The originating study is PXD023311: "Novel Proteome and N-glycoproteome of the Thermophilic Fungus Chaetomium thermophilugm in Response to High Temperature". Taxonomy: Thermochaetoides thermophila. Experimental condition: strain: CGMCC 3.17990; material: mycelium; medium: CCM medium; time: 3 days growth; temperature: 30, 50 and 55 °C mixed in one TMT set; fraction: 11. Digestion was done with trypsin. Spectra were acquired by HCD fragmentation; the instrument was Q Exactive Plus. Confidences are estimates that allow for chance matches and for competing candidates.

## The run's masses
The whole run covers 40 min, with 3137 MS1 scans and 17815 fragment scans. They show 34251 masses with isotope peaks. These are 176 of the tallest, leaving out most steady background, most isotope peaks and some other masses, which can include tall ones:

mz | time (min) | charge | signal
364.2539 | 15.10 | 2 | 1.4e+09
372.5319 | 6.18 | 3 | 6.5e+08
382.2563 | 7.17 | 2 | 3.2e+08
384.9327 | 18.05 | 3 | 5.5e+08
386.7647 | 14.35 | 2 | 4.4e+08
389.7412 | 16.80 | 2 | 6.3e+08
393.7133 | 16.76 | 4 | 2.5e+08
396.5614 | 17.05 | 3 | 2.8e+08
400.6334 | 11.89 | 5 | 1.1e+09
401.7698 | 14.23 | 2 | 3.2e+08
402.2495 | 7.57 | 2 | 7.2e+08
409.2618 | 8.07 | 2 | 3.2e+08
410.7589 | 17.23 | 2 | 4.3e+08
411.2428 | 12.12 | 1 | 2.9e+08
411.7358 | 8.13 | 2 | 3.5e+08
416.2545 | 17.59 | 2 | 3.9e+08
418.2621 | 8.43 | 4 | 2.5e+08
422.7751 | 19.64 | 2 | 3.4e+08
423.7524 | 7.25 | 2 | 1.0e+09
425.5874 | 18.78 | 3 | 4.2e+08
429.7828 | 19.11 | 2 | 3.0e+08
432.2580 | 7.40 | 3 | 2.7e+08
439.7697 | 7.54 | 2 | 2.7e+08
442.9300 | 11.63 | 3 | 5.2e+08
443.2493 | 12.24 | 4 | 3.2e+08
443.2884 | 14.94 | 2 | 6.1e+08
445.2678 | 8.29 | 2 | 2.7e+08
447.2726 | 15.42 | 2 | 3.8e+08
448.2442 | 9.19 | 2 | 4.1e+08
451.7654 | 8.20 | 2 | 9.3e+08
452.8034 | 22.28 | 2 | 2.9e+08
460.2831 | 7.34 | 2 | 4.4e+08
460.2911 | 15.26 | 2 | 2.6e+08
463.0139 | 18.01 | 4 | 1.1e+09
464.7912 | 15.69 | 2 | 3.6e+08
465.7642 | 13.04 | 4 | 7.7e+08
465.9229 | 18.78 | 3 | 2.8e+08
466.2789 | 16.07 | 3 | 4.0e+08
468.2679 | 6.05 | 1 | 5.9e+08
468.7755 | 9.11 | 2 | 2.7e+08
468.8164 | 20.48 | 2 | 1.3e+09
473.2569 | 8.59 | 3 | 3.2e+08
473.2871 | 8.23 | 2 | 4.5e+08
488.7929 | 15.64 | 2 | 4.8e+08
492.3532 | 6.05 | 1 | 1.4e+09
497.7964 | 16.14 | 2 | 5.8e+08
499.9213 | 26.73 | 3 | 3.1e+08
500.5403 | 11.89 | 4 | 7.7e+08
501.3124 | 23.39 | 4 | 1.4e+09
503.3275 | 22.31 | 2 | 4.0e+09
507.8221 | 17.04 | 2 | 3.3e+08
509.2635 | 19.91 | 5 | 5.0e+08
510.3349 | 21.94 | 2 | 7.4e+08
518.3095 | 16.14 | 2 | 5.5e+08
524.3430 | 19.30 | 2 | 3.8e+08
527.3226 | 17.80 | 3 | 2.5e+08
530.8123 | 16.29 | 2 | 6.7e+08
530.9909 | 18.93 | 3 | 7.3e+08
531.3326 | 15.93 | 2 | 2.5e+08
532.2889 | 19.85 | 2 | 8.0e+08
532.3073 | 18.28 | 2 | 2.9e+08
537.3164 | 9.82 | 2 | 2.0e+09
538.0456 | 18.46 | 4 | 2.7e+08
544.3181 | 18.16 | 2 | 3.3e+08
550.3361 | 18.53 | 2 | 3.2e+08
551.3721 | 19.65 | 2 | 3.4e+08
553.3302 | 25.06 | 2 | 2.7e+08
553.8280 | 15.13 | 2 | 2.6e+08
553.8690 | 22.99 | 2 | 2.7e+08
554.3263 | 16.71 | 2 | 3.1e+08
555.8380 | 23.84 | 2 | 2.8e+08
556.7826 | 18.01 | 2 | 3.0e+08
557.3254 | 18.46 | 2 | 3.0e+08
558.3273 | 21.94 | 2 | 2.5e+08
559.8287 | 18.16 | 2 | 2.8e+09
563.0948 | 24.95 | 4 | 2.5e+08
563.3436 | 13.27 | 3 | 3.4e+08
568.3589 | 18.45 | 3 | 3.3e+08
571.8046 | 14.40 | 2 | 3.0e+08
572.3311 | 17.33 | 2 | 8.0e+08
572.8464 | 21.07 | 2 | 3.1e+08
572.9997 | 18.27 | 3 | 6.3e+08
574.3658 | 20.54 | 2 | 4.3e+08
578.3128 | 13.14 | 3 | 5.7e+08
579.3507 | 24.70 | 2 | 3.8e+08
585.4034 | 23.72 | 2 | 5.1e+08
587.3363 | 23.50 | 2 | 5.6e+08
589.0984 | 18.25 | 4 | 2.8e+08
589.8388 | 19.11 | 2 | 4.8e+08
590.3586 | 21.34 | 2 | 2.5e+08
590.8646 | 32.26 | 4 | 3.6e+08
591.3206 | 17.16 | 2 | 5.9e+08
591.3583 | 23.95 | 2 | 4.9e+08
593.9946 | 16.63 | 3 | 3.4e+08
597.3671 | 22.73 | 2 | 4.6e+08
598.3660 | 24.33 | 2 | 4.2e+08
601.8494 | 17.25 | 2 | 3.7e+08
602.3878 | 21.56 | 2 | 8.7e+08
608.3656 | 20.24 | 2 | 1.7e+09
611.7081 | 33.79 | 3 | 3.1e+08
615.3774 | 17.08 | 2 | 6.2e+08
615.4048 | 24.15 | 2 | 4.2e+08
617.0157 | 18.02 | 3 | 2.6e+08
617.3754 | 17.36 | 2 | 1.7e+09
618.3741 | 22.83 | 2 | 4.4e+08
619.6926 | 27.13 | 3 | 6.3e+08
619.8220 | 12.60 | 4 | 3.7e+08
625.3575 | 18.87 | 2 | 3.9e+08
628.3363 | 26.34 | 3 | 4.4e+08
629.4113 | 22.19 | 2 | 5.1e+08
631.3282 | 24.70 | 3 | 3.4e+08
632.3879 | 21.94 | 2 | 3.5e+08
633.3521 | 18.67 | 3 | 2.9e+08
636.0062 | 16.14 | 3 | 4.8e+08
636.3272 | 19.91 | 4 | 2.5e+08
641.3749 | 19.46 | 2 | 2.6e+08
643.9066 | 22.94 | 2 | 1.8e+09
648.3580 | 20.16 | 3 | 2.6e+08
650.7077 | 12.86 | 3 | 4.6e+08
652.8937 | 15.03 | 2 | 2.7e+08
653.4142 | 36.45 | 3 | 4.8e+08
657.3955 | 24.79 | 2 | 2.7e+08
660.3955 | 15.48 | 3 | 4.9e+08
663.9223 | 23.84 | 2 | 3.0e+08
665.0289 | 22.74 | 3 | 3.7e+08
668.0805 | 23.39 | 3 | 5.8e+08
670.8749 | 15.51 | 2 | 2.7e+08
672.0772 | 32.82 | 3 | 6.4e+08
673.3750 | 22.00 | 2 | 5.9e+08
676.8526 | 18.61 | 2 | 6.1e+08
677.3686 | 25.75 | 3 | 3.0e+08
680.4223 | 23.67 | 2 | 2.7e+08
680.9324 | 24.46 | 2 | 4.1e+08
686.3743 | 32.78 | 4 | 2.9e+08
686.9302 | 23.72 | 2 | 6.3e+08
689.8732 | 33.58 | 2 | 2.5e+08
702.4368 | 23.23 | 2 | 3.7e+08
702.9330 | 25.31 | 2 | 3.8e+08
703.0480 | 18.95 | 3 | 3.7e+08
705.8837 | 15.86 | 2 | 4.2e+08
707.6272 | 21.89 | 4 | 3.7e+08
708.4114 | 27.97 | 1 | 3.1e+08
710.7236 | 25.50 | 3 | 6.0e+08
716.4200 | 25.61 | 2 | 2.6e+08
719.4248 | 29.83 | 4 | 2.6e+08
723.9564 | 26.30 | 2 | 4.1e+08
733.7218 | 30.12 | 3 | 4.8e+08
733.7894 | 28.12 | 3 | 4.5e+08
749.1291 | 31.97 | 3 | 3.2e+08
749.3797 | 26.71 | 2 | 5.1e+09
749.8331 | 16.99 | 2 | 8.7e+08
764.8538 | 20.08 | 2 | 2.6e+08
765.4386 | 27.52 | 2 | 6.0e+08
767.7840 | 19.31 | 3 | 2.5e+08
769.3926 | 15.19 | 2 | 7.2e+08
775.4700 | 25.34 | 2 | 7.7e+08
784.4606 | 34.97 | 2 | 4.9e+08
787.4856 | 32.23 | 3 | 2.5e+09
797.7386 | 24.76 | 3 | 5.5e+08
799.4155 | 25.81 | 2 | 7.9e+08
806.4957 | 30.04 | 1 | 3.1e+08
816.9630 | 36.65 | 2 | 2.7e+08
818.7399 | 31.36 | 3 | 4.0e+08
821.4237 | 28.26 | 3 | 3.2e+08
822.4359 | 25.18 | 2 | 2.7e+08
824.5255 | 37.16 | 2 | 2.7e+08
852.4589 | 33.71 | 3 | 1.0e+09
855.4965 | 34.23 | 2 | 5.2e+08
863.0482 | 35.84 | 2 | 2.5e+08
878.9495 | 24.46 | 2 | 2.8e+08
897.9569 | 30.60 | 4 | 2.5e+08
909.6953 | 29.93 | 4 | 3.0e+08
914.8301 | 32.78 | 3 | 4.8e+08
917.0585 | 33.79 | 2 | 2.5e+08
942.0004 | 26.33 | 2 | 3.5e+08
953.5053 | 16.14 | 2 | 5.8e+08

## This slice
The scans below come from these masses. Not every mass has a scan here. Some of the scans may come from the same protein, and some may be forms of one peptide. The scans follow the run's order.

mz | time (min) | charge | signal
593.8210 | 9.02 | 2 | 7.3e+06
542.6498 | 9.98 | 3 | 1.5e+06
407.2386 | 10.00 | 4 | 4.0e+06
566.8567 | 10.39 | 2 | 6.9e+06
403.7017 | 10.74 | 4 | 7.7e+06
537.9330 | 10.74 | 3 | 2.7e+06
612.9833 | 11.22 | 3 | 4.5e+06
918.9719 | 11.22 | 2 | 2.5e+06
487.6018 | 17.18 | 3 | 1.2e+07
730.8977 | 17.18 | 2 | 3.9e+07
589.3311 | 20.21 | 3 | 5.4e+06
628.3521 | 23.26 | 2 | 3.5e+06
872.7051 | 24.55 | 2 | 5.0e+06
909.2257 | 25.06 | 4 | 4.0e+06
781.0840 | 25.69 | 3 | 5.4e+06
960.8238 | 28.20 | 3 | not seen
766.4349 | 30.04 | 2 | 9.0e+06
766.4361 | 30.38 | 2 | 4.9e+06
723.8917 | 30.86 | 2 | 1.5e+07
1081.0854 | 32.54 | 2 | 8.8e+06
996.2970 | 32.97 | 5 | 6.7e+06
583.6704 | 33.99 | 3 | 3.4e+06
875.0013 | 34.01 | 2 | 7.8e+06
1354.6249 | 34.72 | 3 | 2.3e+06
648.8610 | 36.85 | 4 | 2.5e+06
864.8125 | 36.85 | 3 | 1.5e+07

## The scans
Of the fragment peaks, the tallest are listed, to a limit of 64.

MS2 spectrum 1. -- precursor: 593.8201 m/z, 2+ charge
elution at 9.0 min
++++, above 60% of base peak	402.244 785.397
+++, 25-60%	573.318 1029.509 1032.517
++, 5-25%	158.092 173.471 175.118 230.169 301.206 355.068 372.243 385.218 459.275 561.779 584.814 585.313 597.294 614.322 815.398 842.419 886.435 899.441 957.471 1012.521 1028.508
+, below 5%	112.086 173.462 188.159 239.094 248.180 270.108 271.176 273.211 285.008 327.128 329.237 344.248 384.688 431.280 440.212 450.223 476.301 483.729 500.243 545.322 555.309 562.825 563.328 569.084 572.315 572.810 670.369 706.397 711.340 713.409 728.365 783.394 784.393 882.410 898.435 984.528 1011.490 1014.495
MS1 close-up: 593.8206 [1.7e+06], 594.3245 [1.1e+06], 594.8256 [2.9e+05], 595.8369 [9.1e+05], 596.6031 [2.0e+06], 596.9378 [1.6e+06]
Likeliest peptide: [TMT6plex]-AASNPDGGLR (99%)
Interpreted peaks: y4 at 402.244; b6 at 785.397; b4 at 573.318; y1 at 175.118; tag ion at 230.169; b8 at 899.441; y9 at 886.435; b1 at 301.206; y8 at 815.398; precursor-17^2+ at 585.313; b2 at 372.243; precursor-18^2+ at 584.814; y6 at 614.322; b3 at 459.275; b9 at 1012.521; y6-17 at 597.294; b7 at 842.419; y1-17 at 158.092; y4-17 at 385.218; a1 at 273.211; a9 at 984.528; y2-17 at 271.176; y7 at 728.365; y7-17 at 711.340; a4 at 545.322; b4-18 at 555.309; PDG internal at 270.108; PDGGL internal at 440.212; a2 at 344.248; NPD internal at 327.128; b5 at 670.369; a3 at 431.280; b8-17 at 882.410; R-17 immonium at 112.086; y5-17 at 500.243

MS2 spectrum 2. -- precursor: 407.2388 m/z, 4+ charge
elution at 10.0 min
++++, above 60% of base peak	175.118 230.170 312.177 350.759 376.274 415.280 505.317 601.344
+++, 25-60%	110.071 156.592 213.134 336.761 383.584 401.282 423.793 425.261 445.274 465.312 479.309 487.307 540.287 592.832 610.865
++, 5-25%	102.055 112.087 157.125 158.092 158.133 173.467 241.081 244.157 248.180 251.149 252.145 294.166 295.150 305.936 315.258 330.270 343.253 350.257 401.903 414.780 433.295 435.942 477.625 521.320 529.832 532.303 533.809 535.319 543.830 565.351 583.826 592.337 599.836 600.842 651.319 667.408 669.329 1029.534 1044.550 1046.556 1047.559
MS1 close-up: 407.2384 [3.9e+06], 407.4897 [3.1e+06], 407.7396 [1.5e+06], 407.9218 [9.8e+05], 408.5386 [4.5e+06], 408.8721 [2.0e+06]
Likeliest peptide: [TMT6plex]-IK[TMT6plex]EQEDLHR (99%)
Interpreted peaks: b3^2+ at 415.280; y2 at 312.177; b2^2+ at 350.759; b6^2+ at 601.344; y1 at 175.118; tag ion at 230.170; y3 at 425.261; b4^2+ at 479.309; H immonium at 110.071; y4 at 540.287; y3^2+ at 213.134; K[TMT6plex]E internal at 487.307; y2^2+ at 156.592; b6-17^2+ at 592.832; b5^2+ at 543.830; y5 at 669.329; b1 at 343.253; y2-17 at 295.150; b6-18^2+ at 592.337; E immonium at 102.055; y5-18 at 651.319; y2-18 at 294.166; b5-17^2+ at 535.319; y1-17 at 158.092; a1 at 315.258; LH internal at 251.149; R-17 immonium at 112.087

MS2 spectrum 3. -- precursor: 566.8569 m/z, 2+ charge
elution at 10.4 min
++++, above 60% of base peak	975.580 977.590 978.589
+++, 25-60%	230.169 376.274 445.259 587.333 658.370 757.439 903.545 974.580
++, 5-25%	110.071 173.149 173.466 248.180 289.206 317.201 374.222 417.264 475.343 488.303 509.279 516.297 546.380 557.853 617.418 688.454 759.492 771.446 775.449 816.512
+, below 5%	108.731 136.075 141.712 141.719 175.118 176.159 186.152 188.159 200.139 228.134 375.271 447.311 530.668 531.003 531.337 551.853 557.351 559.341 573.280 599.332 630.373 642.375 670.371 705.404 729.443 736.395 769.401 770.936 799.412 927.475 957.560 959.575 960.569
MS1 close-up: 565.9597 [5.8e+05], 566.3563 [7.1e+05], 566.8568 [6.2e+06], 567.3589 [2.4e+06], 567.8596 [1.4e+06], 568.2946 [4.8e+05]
Likeliest peptide: [TMT6plex]-SGAAAAVK[TMT6plex] (99%)
Interpreted peaks: tag ion at 230.169; y1 at 376.274; b6 at 658.370; b7 at 757.439; b3 at 445.259; b5 at 587.333; y3 at 546.380; b4 at 516.297; y2 at 475.343; y4 at 617.418; y5 at 688.454; y7 at 816.512; b1 at 317.201; precursor-18^2+ at 557.853; b2 at 374.222; a3 at 417.264; y6 at 759.492; a1 at 289.206; a4 at 488.303; a5 at 559.341; a6 at 630.373; a7 at 729.443

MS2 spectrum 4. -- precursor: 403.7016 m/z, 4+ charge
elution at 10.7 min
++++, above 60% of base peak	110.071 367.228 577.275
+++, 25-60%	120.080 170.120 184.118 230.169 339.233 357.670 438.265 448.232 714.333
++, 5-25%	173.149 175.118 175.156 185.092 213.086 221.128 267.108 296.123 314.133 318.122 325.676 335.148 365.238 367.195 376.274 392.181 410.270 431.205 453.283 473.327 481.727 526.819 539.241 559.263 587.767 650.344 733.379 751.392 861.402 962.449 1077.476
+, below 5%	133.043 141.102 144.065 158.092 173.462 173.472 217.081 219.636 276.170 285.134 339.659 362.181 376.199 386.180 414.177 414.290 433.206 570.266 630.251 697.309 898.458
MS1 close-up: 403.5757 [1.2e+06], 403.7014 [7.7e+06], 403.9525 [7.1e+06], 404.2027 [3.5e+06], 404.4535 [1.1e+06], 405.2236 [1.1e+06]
Likeliest peptide: [TMT6plex]-HAPDTFHEIC[Carbamidomethyl]R (99%)
Interpreted peaks: b1 at 367.228; H immonium at 110.071; y4 at 577.275; tag ion at 230.169; y5 at 714.333; y3 at 448.232; b2 at 438.265; b1^2+ at 184.118; y5^2+ at 357.670; F immonium at 120.080; a1 at 339.233; PD internal at 213.086; y1 at 175.118; y2 at 335.148; y6 at 861.402; PDT internal at 314.133; y8^2+ at 539.241; y8 at 1077.476; y2-17 at 318.122; b4^2+ at 325.676; y7 at 962.449; b5 at 751.392; PDT-18 internal at 296.123; b4 at 650.344; y6^2+ at 431.205; b5-18^2+ at 367.195; PD-28 internal at 185.092; y4-18 at 559.263; HE internal at 267.108; y9^2+ at 587.767; y7^2+ at 481.727; a2 at 410.270; b5-18 at 733.379; y9^3+ at 392.181; FH internal at 285.134; C(cam) immonium at 133.043; TFH internal at 386.180; b5^2+ at 376.199; b6 at 898.458; b2^2+ at 219.636; DT internal at 217.081; y5-17 at 697.309; FHE internal at 414.177; y1-17 at 158.092

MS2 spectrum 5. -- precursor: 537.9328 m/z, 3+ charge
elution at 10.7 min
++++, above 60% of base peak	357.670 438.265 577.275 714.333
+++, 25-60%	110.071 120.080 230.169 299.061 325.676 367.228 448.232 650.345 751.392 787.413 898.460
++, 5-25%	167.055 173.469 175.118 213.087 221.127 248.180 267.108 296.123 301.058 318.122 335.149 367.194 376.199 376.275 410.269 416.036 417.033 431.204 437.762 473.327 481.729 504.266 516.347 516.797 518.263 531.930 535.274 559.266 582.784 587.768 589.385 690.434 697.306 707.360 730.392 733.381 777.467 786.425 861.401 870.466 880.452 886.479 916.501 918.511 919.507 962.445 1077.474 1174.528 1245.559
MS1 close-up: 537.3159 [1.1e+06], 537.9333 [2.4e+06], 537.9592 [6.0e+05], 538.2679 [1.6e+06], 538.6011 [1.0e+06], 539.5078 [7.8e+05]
The same neutral mass as scan 4, at another charge and at about the same time. The peaks in common include scan 4's y5, y5^2+, y6, y6^2+, y7, y7^2+, y8 and y9^2+.
Likeliest peptide: [TMT6plex]-HAPDTFHEIC[Carbamidomethyl]R (99%)
Interpreted peaks: y4 at 577.275; y5 at 714.333; y5^2+ at 357.670; b2 at 438.265; H immonium at 110.071; b4 at 650.345; y3 at 448.232; b6 at 898.460; b1 at 367.228; b5 at 751.392; tag ion at 230.169; F immonium at 120.080; b4^2+ at 325.676; y1 at 175.118; b5-18^2+ at 367.194; a6 at 870.466; y6 at 861.401; y9 at 1174.528; b5-18 at 733.381; b5^2+ at 376.199; precursor-18^3+ at 531.930; b8^2+ at 582.784; y2-17 at 318.122; y6^2+ at 431.204; y7 at 962.445; y9^2+ at 587.768; b6-18 at 880.452; b7^2+ at 518.263; y10 at 1245.559; PD internal at 213.087; y7^2+ at 481.729; y2 at 335.149; HE internal at 267.108; a2 at 410.269; y8 at 1077.474; y5-17 at 697.306; y4-18 at 559.266

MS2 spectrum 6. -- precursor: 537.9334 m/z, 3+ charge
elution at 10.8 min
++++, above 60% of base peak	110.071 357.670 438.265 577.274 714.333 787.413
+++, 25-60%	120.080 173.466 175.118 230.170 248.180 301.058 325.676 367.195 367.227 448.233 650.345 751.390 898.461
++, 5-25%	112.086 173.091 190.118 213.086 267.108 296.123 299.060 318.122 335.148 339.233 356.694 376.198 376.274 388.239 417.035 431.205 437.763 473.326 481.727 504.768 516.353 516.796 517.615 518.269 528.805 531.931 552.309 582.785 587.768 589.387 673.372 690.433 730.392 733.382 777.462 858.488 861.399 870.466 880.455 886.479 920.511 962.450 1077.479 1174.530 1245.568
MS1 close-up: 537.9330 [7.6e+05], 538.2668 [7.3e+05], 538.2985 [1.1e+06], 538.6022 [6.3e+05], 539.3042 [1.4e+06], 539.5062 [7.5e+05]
Same neutral mass as scan 4, in a different charge state and at about the same time. Recurring here: that scan's y5, y5^2+, y6, y6^2+, y7, y7^2+, y8 and y9^2+.
Likeliest peptide: [TMT6plex]-HAPDTFHEIC[Carbamidomethyl]R (99%)
Interpreted peaks: y4 at 577.274; y5 at 714.333; H immonium at 110.071; y5^2+ at 357.670; b2 at 438.265; b4 at 650.345; tag ion at 230.170; y3 at 448.233; b6 at 898.461; b1 at 367.227; b5 at 751.390; b4^2+ at 325.676; F immonium at 120.080; y1 at 175.118; b5-18^2+ at 367.195; a6 at 870.466; y9 at 1174.530; y6 at 861.399; b5-18 at 733.382; b5^2+ at 376.198; y7 at 962.450; y9^2+ at 587.768; precursor-18^3+ at 531.931; b8^2+ at 582.785; y2-17 at 318.122; y6^2+ at 431.205; y2 at 335.148; y10 at 1245.568; HE internal at 267.108; PD internal at 213.086; R-17 immonium at 112.086; y8 at 1077.479; a1 at 339.233; b6-18 at 880.455; y7^2+ at 481.727

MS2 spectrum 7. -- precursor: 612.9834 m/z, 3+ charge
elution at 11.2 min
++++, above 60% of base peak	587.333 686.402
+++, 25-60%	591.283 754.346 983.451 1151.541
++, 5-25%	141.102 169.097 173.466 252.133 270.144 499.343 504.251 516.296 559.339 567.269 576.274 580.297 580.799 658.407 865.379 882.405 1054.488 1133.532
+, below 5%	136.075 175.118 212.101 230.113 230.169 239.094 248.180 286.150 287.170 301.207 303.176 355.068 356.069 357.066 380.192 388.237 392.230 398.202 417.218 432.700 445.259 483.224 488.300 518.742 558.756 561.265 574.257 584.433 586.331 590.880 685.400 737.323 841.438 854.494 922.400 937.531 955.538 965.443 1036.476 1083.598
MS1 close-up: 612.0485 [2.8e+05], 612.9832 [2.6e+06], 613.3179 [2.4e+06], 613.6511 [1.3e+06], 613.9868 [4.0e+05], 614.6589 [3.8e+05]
Likeliest peptide: [TMT6plex]-ASGAAVPATQYSSNQR (99%)
Interpreted peaks: b5 at 587.333; b6 at 686.402; y6 at 754.346; y10 at 1151.541; y5 at 591.283; y8 at 983.451; b4 at 516.296; y7 at 882.405; y9 at 1054.488; PA internal at 169.097; a6 at 658.407; y10^2+ at 576.274; a5 at 559.339; y10-18^2+ at 567.269; PA-28 internal at 141.102; y4 at 504.251; PAT-18 internal at 252.133; PAT internal at 270.144; y10-18 at 1133.532; y7-17 at 865.379; PATQ internal at 398.202; b8 at 854.494; y1 at 175.118; TQ internal at 230.113; tag ion at 230.169; b3 at 445.259; y9-18 at 1036.476; a4 at 488.300; y7-18^2+ at 432.700; b9 at 955.538; y6-17 at 737.323; b1 at 301.207; y2 at 303.176; Y immonium at 136.075; y3 at 417.218; y9-18^2+ at 518.742; y8-18^2+ at 483.224; b9-18 at 937.531; TQ-18 internal at 212.101; b10 at 1083.598; y8-18 at 965.443; y2-17 at 286.150; b2 at 388.237; PATQY internal at 561.265; y5-17 at 574.257

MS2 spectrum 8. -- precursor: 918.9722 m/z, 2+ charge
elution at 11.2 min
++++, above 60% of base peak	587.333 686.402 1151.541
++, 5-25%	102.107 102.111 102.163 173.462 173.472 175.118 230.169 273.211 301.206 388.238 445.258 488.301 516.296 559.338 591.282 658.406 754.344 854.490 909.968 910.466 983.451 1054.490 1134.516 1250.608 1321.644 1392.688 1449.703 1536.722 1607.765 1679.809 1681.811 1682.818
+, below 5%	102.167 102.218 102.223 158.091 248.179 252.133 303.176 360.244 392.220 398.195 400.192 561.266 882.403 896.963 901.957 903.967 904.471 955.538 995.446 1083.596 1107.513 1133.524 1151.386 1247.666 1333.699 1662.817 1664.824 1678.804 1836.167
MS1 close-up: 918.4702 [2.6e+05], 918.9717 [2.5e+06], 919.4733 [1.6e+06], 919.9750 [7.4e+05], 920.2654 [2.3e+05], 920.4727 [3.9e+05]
Same neutral mass as scan 7, in a different charge state and at about the same time. The peaks in common include that scan's y1, y2, y5, y6, y7, y8, y9 and y10.
Likeliest peptide: [TMT6plex]-ASGAAVPATQYSSNQR (99%)
Interpreted peaks: y10 at 1151.541; b6 at 686.402; b5 at 587.333; b4 at 516.296; tag ion at 230.169; b1 at 301.206; precursor-17^2+ at 910.466; y15 at 1536.722; y12 at 1321.644; y11 at 1250.608; a6 at 658.406; a1 at 273.211; precursor-18^2+ at 909.968; b2 at 388.238; y1 at 175.118; b3 at 445.258; a4 at 488.301; a5 at 559.338; y14 at 1449.703; y10-17 at 1134.516; y9 at 1054.490; y8 at 983.451; y13 at 1392.688; y5 at 591.282; y6 at 754.344; b8 at 854.490; b10 at 1083.596; y7 at 882.403; b9 at 955.538; a2 at 360.244; y10-18 at 1133.524; b12 at 1333.699; y2 at 303.176; y3-17 at 400.192; PATQY internal at 561.266; b15 at 1662.817; y1-17 at 158.091

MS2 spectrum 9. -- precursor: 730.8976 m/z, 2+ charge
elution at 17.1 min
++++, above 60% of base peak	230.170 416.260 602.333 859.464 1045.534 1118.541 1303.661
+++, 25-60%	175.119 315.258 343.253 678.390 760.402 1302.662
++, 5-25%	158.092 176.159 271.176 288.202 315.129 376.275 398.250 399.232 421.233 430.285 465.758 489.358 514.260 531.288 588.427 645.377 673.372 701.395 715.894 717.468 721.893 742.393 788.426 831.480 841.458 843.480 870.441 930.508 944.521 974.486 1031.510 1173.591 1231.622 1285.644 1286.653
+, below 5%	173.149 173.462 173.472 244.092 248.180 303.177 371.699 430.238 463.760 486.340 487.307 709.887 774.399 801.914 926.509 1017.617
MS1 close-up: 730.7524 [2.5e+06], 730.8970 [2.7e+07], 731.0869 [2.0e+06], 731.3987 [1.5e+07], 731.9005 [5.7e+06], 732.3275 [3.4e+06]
Likeliest peptide: [TMT6plex]-ISGDASVADQIR (99%)
Interpreted peaks: b7 at 859.464; y3 at 416.260; y11 at 1118.541; b9 at 1045.534; tag ion at 230.170; b4 at 602.333; b1 at 343.253; y1 at 175.119; a1 at 315.258; b6 at 760.402; b10 at 1173.591; precursor-18^2+ at 721.893; b8 at 930.508; y10 at 1031.510; a5 at 645.377; b2 at 430.285; b5 at 673.372; b6-18 at 742.393; y8-18^2+ at 421.233; y2-17 at 271.176; y7 at 788.426; b7-18 at 841.458; y1-17 at 158.092; a7 at 831.480; ADQ internal at 315.129; y2 at 288.202; y9 at 974.486; y3-17 at 399.232; y4-17 at 514.260; y4 at 531.288; y3-18 at 398.250; y6 at 701.395; b3 at 487.307; y8^2+ at 430.238; DQ internal at 244.092

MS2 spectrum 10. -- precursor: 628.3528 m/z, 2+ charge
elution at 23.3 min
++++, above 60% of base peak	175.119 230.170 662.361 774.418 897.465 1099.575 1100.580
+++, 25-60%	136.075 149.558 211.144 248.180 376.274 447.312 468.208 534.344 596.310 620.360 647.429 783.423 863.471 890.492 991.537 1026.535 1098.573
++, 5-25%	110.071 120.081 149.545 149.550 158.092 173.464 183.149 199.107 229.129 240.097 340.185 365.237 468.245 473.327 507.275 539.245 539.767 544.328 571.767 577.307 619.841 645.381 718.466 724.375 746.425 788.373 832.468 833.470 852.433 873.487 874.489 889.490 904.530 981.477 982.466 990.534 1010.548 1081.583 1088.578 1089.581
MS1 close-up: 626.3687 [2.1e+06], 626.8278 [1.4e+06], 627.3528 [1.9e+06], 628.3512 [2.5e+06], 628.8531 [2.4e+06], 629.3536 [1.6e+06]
Likeliest peptide: [TMT6plex]-YNLYNLAR (99%)
Interpreted peaks: tag ion at 230.170; y1 at 175.119; b5 at 897.465; b3 at 620.360; b4 at 783.423; Y immonium at 136.075; y7 at 863.471; b2 at 507.275; b6 at 1010.548; b7 at 1081.583; precursor-17^2+ at 619.841; y1-17 at 158.092; a1 at 365.237; y2-17 at 229.129

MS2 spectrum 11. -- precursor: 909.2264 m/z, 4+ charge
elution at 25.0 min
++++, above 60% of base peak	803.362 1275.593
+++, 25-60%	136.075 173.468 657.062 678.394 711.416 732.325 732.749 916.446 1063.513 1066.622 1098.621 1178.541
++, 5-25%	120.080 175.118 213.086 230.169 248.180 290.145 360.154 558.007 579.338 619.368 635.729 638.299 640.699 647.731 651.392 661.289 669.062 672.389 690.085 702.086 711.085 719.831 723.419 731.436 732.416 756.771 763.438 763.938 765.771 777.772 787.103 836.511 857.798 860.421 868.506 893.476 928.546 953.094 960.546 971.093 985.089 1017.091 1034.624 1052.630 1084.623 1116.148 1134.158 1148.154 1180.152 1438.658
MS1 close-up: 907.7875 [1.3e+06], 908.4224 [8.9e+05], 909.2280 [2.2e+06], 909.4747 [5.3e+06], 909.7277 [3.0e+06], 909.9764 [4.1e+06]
Likeliest peptide: [TMT6plex]-K[TMT6plex]EM[Oxidation]ASM[Oxidation]K[TMT6plex]PLPSIYYPDFIAANQEDR (99%)
Interpreted peaks: y11 at 1275.593; y7 at 803.362; b13^3+ at 732.749; Y immonium at 136.075; b12^3+ at 678.394; y6 at 732.325; y8 at 916.446; b13^2+ at 1098.621; y9 at 1063.513; y10 at 1178.541; b11^3+ at 640.699; b12^2+ at 1017.091; PDF internal at 360.154; b14^3+ at 787.103; PD internal at 213.086; y5 at 661.289; b11^2+ at 960.546; b14^2+ at 1180.152; y1 at 175.118; b9^3+ at 579.338; y12 at 1438.658; b9^2+ at 868.506; b16^3+ at 857.798; y11^2+ at 638.299; tag ion at 230.169; F immonium at 120.080; y12^2+ at 719.831; y2 at 290.145; b7^2+ 13C at 763.938; b7^2+ at 763.438

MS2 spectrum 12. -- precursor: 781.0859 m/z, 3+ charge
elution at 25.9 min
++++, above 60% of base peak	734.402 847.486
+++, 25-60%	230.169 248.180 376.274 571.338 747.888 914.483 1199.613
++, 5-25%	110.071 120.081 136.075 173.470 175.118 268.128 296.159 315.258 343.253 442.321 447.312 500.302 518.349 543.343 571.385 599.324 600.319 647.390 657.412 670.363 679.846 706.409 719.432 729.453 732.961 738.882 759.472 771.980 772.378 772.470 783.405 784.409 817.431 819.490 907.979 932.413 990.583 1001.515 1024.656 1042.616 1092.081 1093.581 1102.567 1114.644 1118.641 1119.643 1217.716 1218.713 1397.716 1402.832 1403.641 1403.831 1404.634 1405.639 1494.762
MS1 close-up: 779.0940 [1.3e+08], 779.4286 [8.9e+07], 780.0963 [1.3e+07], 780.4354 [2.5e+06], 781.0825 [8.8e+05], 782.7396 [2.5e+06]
Likeliest peptide: [TMT6plex]-GVNAYIPPTPTSPFAPAGAAGR (99%)
Interpreted peaks: b5 at 734.402; b6 at 847.486; y16^2+ at 747.888; tag ion at 230.169; y10 at 914.483; b4 at 571.338; y13 at 1199.613; y7 at 599.324; a5 at 706.409; a6 at 819.490; PPT internal at 296.159; Y immonium at 136.075; F immonium at 120.081; y1 at 175.118; y11 at 1001.515; y15 at 1397.716; y12 at 1102.567; b3 at 500.302; y9 at 817.431; y16 at 1494.762; y8 at 670.363; a4 at 543.343; y16-18^2+ at 738.882

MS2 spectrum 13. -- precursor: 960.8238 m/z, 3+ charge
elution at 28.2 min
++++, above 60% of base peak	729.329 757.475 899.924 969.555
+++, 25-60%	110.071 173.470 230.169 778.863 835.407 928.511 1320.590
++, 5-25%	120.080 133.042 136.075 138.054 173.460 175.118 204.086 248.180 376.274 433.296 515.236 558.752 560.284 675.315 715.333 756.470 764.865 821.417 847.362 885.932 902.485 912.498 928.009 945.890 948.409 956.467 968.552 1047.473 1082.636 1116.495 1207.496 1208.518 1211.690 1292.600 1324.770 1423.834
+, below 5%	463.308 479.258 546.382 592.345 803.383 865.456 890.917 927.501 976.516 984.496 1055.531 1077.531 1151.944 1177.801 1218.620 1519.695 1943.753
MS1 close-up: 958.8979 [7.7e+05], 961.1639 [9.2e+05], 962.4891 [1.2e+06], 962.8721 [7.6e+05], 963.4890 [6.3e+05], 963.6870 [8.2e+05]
Likeliest peptide: [TMT6plex]-AGSDN[Deamidated]GDTVC[Carbamidomethyl]LHVLEIPDPNLGK[TMT6plex] (90%)
Interpreted peaks: y5 at 757.475; y7 at 969.555; b12^2+ at 729.329; b15^2+ at 899.924; b13^2+ at 778.863; b11 at 1320.590; H immonium at 110.071; tag ion at 230.169; b14^2+ at 835.407; y1 at 376.274; y2 at 433.296; b5 at 675.315; y10 at 1324.770; b10 at 1207.496; b9 at 1047.473; b7 at 847.362; y9 at 1211.690; b4 at 560.284; b16^2+ at 956.467; b8 at 948.409; y8 at 1082.636; y11 at 1423.834; a11 at 1292.600; C(cam) immonium at 133.042; y3 at 546.382; HVLE internal at 479.258; b15-18^2+ at 890.917; y20^2+ at 1218.620

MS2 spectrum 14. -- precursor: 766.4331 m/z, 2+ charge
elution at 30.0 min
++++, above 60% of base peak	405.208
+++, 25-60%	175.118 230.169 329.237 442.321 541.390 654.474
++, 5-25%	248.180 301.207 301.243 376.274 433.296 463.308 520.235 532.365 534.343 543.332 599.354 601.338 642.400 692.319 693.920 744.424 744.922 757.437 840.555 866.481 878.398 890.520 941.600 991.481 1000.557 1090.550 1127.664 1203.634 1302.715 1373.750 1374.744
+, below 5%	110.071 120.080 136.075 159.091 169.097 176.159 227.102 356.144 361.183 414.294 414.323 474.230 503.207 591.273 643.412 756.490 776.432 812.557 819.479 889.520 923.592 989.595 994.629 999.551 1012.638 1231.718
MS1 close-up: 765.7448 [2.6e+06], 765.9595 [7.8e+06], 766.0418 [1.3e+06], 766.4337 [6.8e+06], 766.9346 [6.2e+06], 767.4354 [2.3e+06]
Likeliest peptide: [TMT6plex]-VIVLWTAN[Deamidated]TER (99%)
Interpreted peaks: y3 at 405.208; tag ion at 230.169; b4 at 654.474; b3 at 541.390; b1 at 329.237; b2 at 442.321; y1 at 175.118; y4 at 520.235; b8 at 1127.664; y10 at 1203.634; a1 at 301.243; y9 at 1090.550; y8 at 991.481; b5 at 840.555; y7 at 878.398; b6 at 941.600; y6 at 692.319; precursor-18^2+ at 757.437; y4-17 at 503.207; a5 at 812.557; b7-18 at 994.629; W immonium at 159.091; a2 at 414.323; y5 at 591.273; b6-18 at 923.592; b7 at 1012.638

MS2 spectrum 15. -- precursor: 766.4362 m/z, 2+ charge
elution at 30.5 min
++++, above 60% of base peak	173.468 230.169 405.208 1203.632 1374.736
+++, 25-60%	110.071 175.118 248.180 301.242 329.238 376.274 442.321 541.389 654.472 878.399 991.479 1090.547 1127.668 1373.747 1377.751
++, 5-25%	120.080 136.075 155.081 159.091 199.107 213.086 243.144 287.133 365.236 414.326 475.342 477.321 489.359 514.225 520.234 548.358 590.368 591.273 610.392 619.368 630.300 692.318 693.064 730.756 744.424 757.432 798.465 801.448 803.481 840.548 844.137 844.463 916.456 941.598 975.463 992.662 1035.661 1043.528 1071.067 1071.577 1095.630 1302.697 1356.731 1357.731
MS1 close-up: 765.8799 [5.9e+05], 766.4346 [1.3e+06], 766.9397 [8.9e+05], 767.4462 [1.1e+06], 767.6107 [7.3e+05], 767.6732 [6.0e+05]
The same precursor as scan 14. The peaks in common include scan 14's y3, y4, y5, y6, y7, y8, y9 and y10.
Likeliest peptide: [TMT6plex]-VIVLWTAN[Deamidated]TER (99%)
Interpreted peaks: tag ion at 230.169; y10 at 1203.632; y3 at 405.208; b1 at 329.238; y1 at 175.118; b4 at 654.472; b3 at 541.389; b2 at 442.321; y8 at 991.479; y9 at 1090.547; b8 at 1127.668; y7 at 878.399; a1 at 301.242; W immonium at 159.091; b5 at 840.548; precursor-18^2+ at 757.432; y6 at 692.318; b6 at 941.598; y4 at 520.234; y2-17 at 287.133; y5 at 591.273; a2 at 414.326

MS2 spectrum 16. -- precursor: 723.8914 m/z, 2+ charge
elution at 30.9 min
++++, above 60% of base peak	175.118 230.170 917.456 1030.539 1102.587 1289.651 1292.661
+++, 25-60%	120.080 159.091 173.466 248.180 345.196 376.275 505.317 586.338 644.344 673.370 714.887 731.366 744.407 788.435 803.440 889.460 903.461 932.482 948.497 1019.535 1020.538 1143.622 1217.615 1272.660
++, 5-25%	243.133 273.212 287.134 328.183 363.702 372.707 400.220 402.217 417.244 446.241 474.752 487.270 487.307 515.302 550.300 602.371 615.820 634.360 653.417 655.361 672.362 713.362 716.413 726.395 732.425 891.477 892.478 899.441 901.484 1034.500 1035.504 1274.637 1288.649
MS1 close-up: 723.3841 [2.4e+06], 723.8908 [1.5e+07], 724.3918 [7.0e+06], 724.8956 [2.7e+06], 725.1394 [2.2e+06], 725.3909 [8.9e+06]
Likeliest peptide: [TMT6plex]-DGIESWILER (99%)
Interpreted peaks: y1 at 175.118; b6 at 917.456; y9 at 1102.587; b7 at 1030.539; tag ion at 230.170; y6 at 803.440; b4 at 644.344; b1 at 345.196; precursor-18^2+ at 714.887; W immonium at 159.091; b9 at 1272.660; b8 at 1143.622; a6 at 889.460; y7 at 932.482; b3 at 515.302; y3-17 at 400.220; a3 at 487.307; b2 at 402.217; b6-18 at 899.441; b5-18 at 713.362; y2-17 at 287.134; y5 at 716.413; y3 at 417.244; IE internal at 243.133

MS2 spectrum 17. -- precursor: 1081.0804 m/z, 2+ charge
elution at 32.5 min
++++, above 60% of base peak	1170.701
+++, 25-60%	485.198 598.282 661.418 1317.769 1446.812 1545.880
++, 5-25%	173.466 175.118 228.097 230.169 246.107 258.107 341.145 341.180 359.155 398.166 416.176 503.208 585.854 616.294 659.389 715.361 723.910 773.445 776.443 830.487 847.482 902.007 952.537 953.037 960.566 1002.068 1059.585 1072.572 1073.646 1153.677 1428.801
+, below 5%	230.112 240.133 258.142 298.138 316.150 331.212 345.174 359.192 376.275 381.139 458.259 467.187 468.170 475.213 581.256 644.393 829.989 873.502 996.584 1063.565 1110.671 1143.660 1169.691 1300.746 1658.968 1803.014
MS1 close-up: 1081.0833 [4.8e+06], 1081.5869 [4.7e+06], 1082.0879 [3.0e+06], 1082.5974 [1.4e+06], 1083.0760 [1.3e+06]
Likeliest peptide: unidentified

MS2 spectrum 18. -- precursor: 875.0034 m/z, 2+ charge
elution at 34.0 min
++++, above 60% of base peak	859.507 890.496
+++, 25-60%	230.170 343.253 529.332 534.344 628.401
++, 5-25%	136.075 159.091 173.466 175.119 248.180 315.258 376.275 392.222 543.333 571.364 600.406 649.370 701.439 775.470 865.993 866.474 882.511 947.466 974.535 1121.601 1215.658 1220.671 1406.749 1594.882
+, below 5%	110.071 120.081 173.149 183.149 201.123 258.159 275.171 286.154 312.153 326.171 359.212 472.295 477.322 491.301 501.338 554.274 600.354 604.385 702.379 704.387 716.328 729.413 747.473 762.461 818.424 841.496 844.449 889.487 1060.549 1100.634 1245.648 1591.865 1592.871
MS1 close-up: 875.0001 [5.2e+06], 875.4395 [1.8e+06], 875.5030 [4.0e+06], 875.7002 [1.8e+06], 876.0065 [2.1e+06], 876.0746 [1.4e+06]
Likeliest peptide: [TMT6plex]-IWVFDPIDGTK[TMT6plex] (99%)
Interpreted peaks: y6 at 859.507; b5 at 890.496; y3 at 534.344; tag ion at 230.170; b1 at 343.253; b2 at 529.332; b3 at 628.401; a1 at 315.258; y1 at 376.275; y8 at 1121.601; y4 at 649.370; y7 at 974.535; b8 at 1215.658; y10 at 1406.749; b4 at 775.470; y9 at 1220.671; a3 at 600.406; precursor-18^2+ at 865.993; W immonium at 159.091; a2 at 501.338; y6-18 at 841.496; y2 at 477.322; F immonium at 120.081; b7 at 1100.634; y5 at 762.461; DPI internal at 326.171; WV-28 internal at 258.159; WV internal at 286.154; a4 at 747.473

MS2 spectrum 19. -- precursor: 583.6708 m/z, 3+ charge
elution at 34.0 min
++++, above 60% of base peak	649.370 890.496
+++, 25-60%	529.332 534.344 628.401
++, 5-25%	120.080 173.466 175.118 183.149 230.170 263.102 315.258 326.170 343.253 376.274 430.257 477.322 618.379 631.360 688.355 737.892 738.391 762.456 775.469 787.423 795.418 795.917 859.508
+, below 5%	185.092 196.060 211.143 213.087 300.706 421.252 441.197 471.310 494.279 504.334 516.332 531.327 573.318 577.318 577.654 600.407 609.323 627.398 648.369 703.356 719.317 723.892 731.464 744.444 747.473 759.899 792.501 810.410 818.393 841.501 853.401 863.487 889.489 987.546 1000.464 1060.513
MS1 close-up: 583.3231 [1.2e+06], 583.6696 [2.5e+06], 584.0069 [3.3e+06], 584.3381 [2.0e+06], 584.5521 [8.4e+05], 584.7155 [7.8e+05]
The same neutral mass as scan 18, at another charge and at about the same time. Recurring here: scan 18's b4, b5, y1, y2, y3, y4, y5 and y6.
Likeliest peptide: [TMT6plex]-IWVFDPIDGTK[TMT6plex] (99%)
Interpreted peaks: b5 at 890.496; y4 at 649.370; y3 at 534.344; b3 at 628.401; b2 at 529.332; F immonium at 120.080; PI-28 internal at 183.149; y1 at 376.274; b4 at 775.469; y4-18 at 631.360; b1 at 343.253; tag ion at 230.170; FD internal at 263.102; DPI internal at 326.170; y5 at 762.456; y2 at 477.322; y6 at 859.508; a1 at 315.258; y6^2+ at 430.257; a3 at 600.407; y3-18 at 516.332; PI internal at 211.143; DP-28 internal at 185.092; b6 at 987.546; y6-18^2+ at 421.252; y5-18 at 744.444; y6-18 at 841.501; DP internal at 213.087; DPID internal at 441.197; a4 at 747.473

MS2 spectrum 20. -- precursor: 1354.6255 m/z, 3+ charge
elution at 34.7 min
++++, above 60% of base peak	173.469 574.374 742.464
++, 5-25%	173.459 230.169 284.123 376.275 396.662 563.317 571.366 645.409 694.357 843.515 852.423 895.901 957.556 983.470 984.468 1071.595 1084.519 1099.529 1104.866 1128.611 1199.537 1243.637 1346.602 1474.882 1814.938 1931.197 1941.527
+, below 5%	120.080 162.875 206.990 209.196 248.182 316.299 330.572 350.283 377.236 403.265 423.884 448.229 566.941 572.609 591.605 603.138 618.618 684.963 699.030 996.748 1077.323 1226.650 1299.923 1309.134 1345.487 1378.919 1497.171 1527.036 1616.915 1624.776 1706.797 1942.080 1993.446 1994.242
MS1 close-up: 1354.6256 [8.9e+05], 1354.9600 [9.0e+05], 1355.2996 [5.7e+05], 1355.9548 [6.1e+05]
Likeliest peptide: [TMT6plex]-FWMGTMTDFGC[Carbamidomethyl]NLGP[Oxidation]EGSLYC[Carbamidomethyl]FDGNNTPAPTK[TMT6plex] at M+2 (90%)
Interpreted peaks: y5 at 742.464; y3 at 574.374; y1 at 376.275; b8 at 1199.537; b5 at 852.423; y9 at 1128.611; y6 at 843.515; b3 at 694.357; tag ion at 230.169; b9 at 1346.602; y7 at 957.556; b2 at 563.317; b7 at 1084.519; b6 13C at 984.468; y4 at 645.409; b6 at 983.470; y10 at 1243.637; y8 at 1071.595; b1 at 377.236; F immonium at 120.080

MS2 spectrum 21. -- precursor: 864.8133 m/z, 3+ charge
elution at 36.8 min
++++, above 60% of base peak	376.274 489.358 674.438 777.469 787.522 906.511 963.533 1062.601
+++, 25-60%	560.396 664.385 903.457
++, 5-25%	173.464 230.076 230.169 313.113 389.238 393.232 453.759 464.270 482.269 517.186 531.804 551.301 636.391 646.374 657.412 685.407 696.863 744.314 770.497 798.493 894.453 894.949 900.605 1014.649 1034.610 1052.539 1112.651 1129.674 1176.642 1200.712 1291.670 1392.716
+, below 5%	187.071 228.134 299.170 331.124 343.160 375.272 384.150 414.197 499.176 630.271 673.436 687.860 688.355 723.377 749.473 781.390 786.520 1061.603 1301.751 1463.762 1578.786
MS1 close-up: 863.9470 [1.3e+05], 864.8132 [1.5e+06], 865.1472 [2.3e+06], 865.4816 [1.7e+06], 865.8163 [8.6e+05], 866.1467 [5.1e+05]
Likeliest peptide: [TMT6plex]-YASIIEGVNDTADNLLNAIK[TMT6plex] (99%)
Interpreted peaks: y4 at 674.438; y5 at 787.522; y1 at 376.274; b5 at 777.469; b8 at 1062.601; b7 at 963.533; b6 at 906.511; y2 at 489.358; b4 at 664.385; y3 at 560.396; b9 at 1176.642; b10 at 1291.670; b3 at 551.301; y8 at 1129.674; tag ion at 230.169; y6 at 900.605; ND internal at 230.076; y7 at 1014.649; y5-17 at 770.497; a8 at 1034.610; y9 at 1200.712; b2 at 464.270; b11 at 1392.716; y4-17 at 657.412; NDT-18 internal at 313.113; b4-18 at 646.374; y8-17 at 1112.651; a4 at 636.391; b1 at 393.232; b13 at 1578.786; LNA internal at 299.170; DNL internal at 343.160; NDT internal at 331.124; y10 at 1301.751; b12 at 1463.762; ADNL internal at 414.197; EG internal at 187.071; NL internal at 228.134; a5 at 749.473

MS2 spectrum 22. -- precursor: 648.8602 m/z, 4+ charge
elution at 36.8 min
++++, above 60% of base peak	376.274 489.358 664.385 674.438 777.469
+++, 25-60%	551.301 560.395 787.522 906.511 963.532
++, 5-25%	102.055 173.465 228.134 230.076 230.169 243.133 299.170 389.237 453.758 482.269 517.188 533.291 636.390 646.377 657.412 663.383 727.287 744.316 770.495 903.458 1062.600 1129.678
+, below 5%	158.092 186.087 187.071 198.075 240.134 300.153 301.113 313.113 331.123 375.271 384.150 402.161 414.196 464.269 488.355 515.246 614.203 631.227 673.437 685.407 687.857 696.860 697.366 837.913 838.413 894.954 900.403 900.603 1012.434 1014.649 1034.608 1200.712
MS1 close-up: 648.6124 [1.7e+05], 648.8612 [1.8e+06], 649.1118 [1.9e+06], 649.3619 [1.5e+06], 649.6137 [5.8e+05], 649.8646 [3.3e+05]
Same neutral mass as scan 21, at another charge and at about the same time. Recurring here: scan 21's y2, y3, y4, y5, y6, y7, y8 and y9.
Likeliest peptide: [TMT6plex]-YASIIEGVNDTADNLLNAIK[TMT6plex] (99%)
Interpreted peaks: b4 at 664.385; y4 at 674.438; y1 at 376.274; y2 at 489.358; b5 at 777.469; b7 at 963.532; y3 at 560.395; b6 at 906.511; y5 at 787.522; b3 at 551.301; b8 at 1062.600; b4-18 at 646.377; y4-17 at 657.412; ND internal at 230.076; a4 at 636.390; tag ion at 230.169; b3-18 at 533.291; IE internal at 243.133; E immonium at 102.055; y8 at 1129.678; y5-17 at 770.495; LNA internal at 299.170; NL internal at 228.134; EG internal at 187.071; y6 at 900.603; NDT internal at 331.123; b2 at 464.269; NA-28 internal at 158.092; NDT-18 internal at 313.113; y7 at 1014.649; NA internal at 186.087; a8 at 1034.608; y9 at 1200.712; IEG internal at 300.153; ADN internal at 301.113; NDTA internal at 402.161; ADNL internal at 414.196

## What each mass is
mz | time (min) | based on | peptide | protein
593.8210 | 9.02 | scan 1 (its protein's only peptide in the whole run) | [TMT6plex]-AASNPDGGLR | mRNA export factor MEX67 (G0SET4) (rests on one peptide)
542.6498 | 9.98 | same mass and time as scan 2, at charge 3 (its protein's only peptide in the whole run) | [TMT6plex]-IK[TMT6plex]EQEDLHR | Uncharacterized protein (G0S660) (rests on one peptide)
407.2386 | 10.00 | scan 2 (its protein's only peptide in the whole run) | [TMT6plex]-IK[TMT6plex]EQEDLHR | Uncharacterized protein (G0S660) (rests on one peptide)
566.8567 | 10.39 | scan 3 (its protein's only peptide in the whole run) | [TMT6plex]-SGAAAAVK[TMT6plex] | Pre-mRNA-processing factor 19 (G0SFY0) (rests on one peptide)
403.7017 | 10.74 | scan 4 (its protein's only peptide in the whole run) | [TMT6plex]-HAPDTFHEIC[Carbamidomethyl]R | Ion channel-like protein (G0S314) (rests on one peptide)
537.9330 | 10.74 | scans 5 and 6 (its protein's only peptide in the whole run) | [TMT6plex]-HAPDTFHEIC[Carbamidomethyl]R | Ion channel-like protein (G0S314) (rests on one peptide)
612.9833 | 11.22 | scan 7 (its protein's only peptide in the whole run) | [TMT6plex]-ASGAAVPATQYSSNQR | Bromo domain-containing protein (G0S8N9) (rests on one peptide)
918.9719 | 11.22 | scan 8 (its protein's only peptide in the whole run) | [TMT6plex]-ASGAAVPATQYSSNQR | Bromo domain-containing protein (G0S8N9) (rests on one peptide)
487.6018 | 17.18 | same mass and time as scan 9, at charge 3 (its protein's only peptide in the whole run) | [TMT6plex]-ISGDASVADQIR | Acyltransferase-like protein (G0SH37) (rests on one peptide)
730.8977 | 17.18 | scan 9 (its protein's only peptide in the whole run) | [TMT6plex]-ISGDASVADQIR | Acyltransferase-like protein (G0SH37) (rests on one peptide)
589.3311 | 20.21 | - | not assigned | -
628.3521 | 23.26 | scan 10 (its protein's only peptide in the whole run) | [TMT6plex]-YNLYNLAR | Small ribosomal subunit protein uS4m (G0S573) (rests on one peptide)
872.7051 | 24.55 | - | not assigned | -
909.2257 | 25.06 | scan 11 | [TMT6plex]-K[TMT6plex]EM[Oxidation]ASM[Oxidation]K[TMT6plex]PLPSIYYPDFIAANQEDR | inositol-3-phosphate synthase (G0SDP4)
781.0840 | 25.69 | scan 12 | [TMT6plex]-GVNAYIPPTPTSPFAPAGAAGR | chitin synthase (G0S3N8)
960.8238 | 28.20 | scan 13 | [TMT6plex]-AGSDN[Deamidated]GDTVC[Carbamidomethyl]LHVLEIPDPNLGK[TMT6plex] | chitin synthase (G0S3N8)
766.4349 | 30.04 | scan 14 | [TMT6plex]-VIVLWTAN[Deamidated]TER | inositol-3-phosphate synthase (G0SDP4)
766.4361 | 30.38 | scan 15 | [TMT6plex]-VIVLWTAN[Deamidated]TER | inositol-3-phosphate synthase (G0SDP4)
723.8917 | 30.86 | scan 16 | [TMT6plex]-DGIESWILER | chitin synthase (G0S3N8)
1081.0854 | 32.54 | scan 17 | not assigned | -
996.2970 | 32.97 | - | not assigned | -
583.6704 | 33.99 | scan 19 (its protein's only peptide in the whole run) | [TMT6plex]-IWVFDPIDGTK[TMT6plex] | Uncharacterized protein (G0RYR8) (rests on one peptide)
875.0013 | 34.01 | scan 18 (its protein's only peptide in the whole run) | [TMT6plex]-IWVFDPIDGTK[TMT6plex] | Uncharacterized protein (G0RYR8) (rests on one peptide)
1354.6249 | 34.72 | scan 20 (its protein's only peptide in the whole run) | [TMT6plex]-FWMGTMTDFGC[Carbamidomethyl]NLGP[Oxidation]EGSLYC[Carbamidomethyl]FDGNNTPAPTK[TMT6plex] at M+2 | SMP-30/Gluconolactonase/LRE-like region domain-containing protein (G0S5C2) (rests on one peptide)
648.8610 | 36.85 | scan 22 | [TMT6plex]-YASIIEGVNDTADNLLNAIK[TMT6plex] | inositol-3-phosphate synthase (G0SDP4)
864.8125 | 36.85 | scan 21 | [TMT6plex]-YASIIEGVNDTADNLLNAIK[TMT6plex] | inositol-3-phosphate synthase (G0SDP4)

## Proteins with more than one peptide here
- Scans 11, 14, 15, 21 and 22: 3 peptides of inositol-3-phosphate synthase (CTHT_0052500, G0SDP4, Chaetomium thermophilum). These scans cover residues 203-227 and 261-291 of its 552 residues.
- Scans 12, 13 and 16: 3 peptides of chitin synthase (CTHT_0030060, G0S3N8, Chaetomium thermophilum). These scans cover residues 347-369, 558-567 and 1617-1638 of its 1789 residues.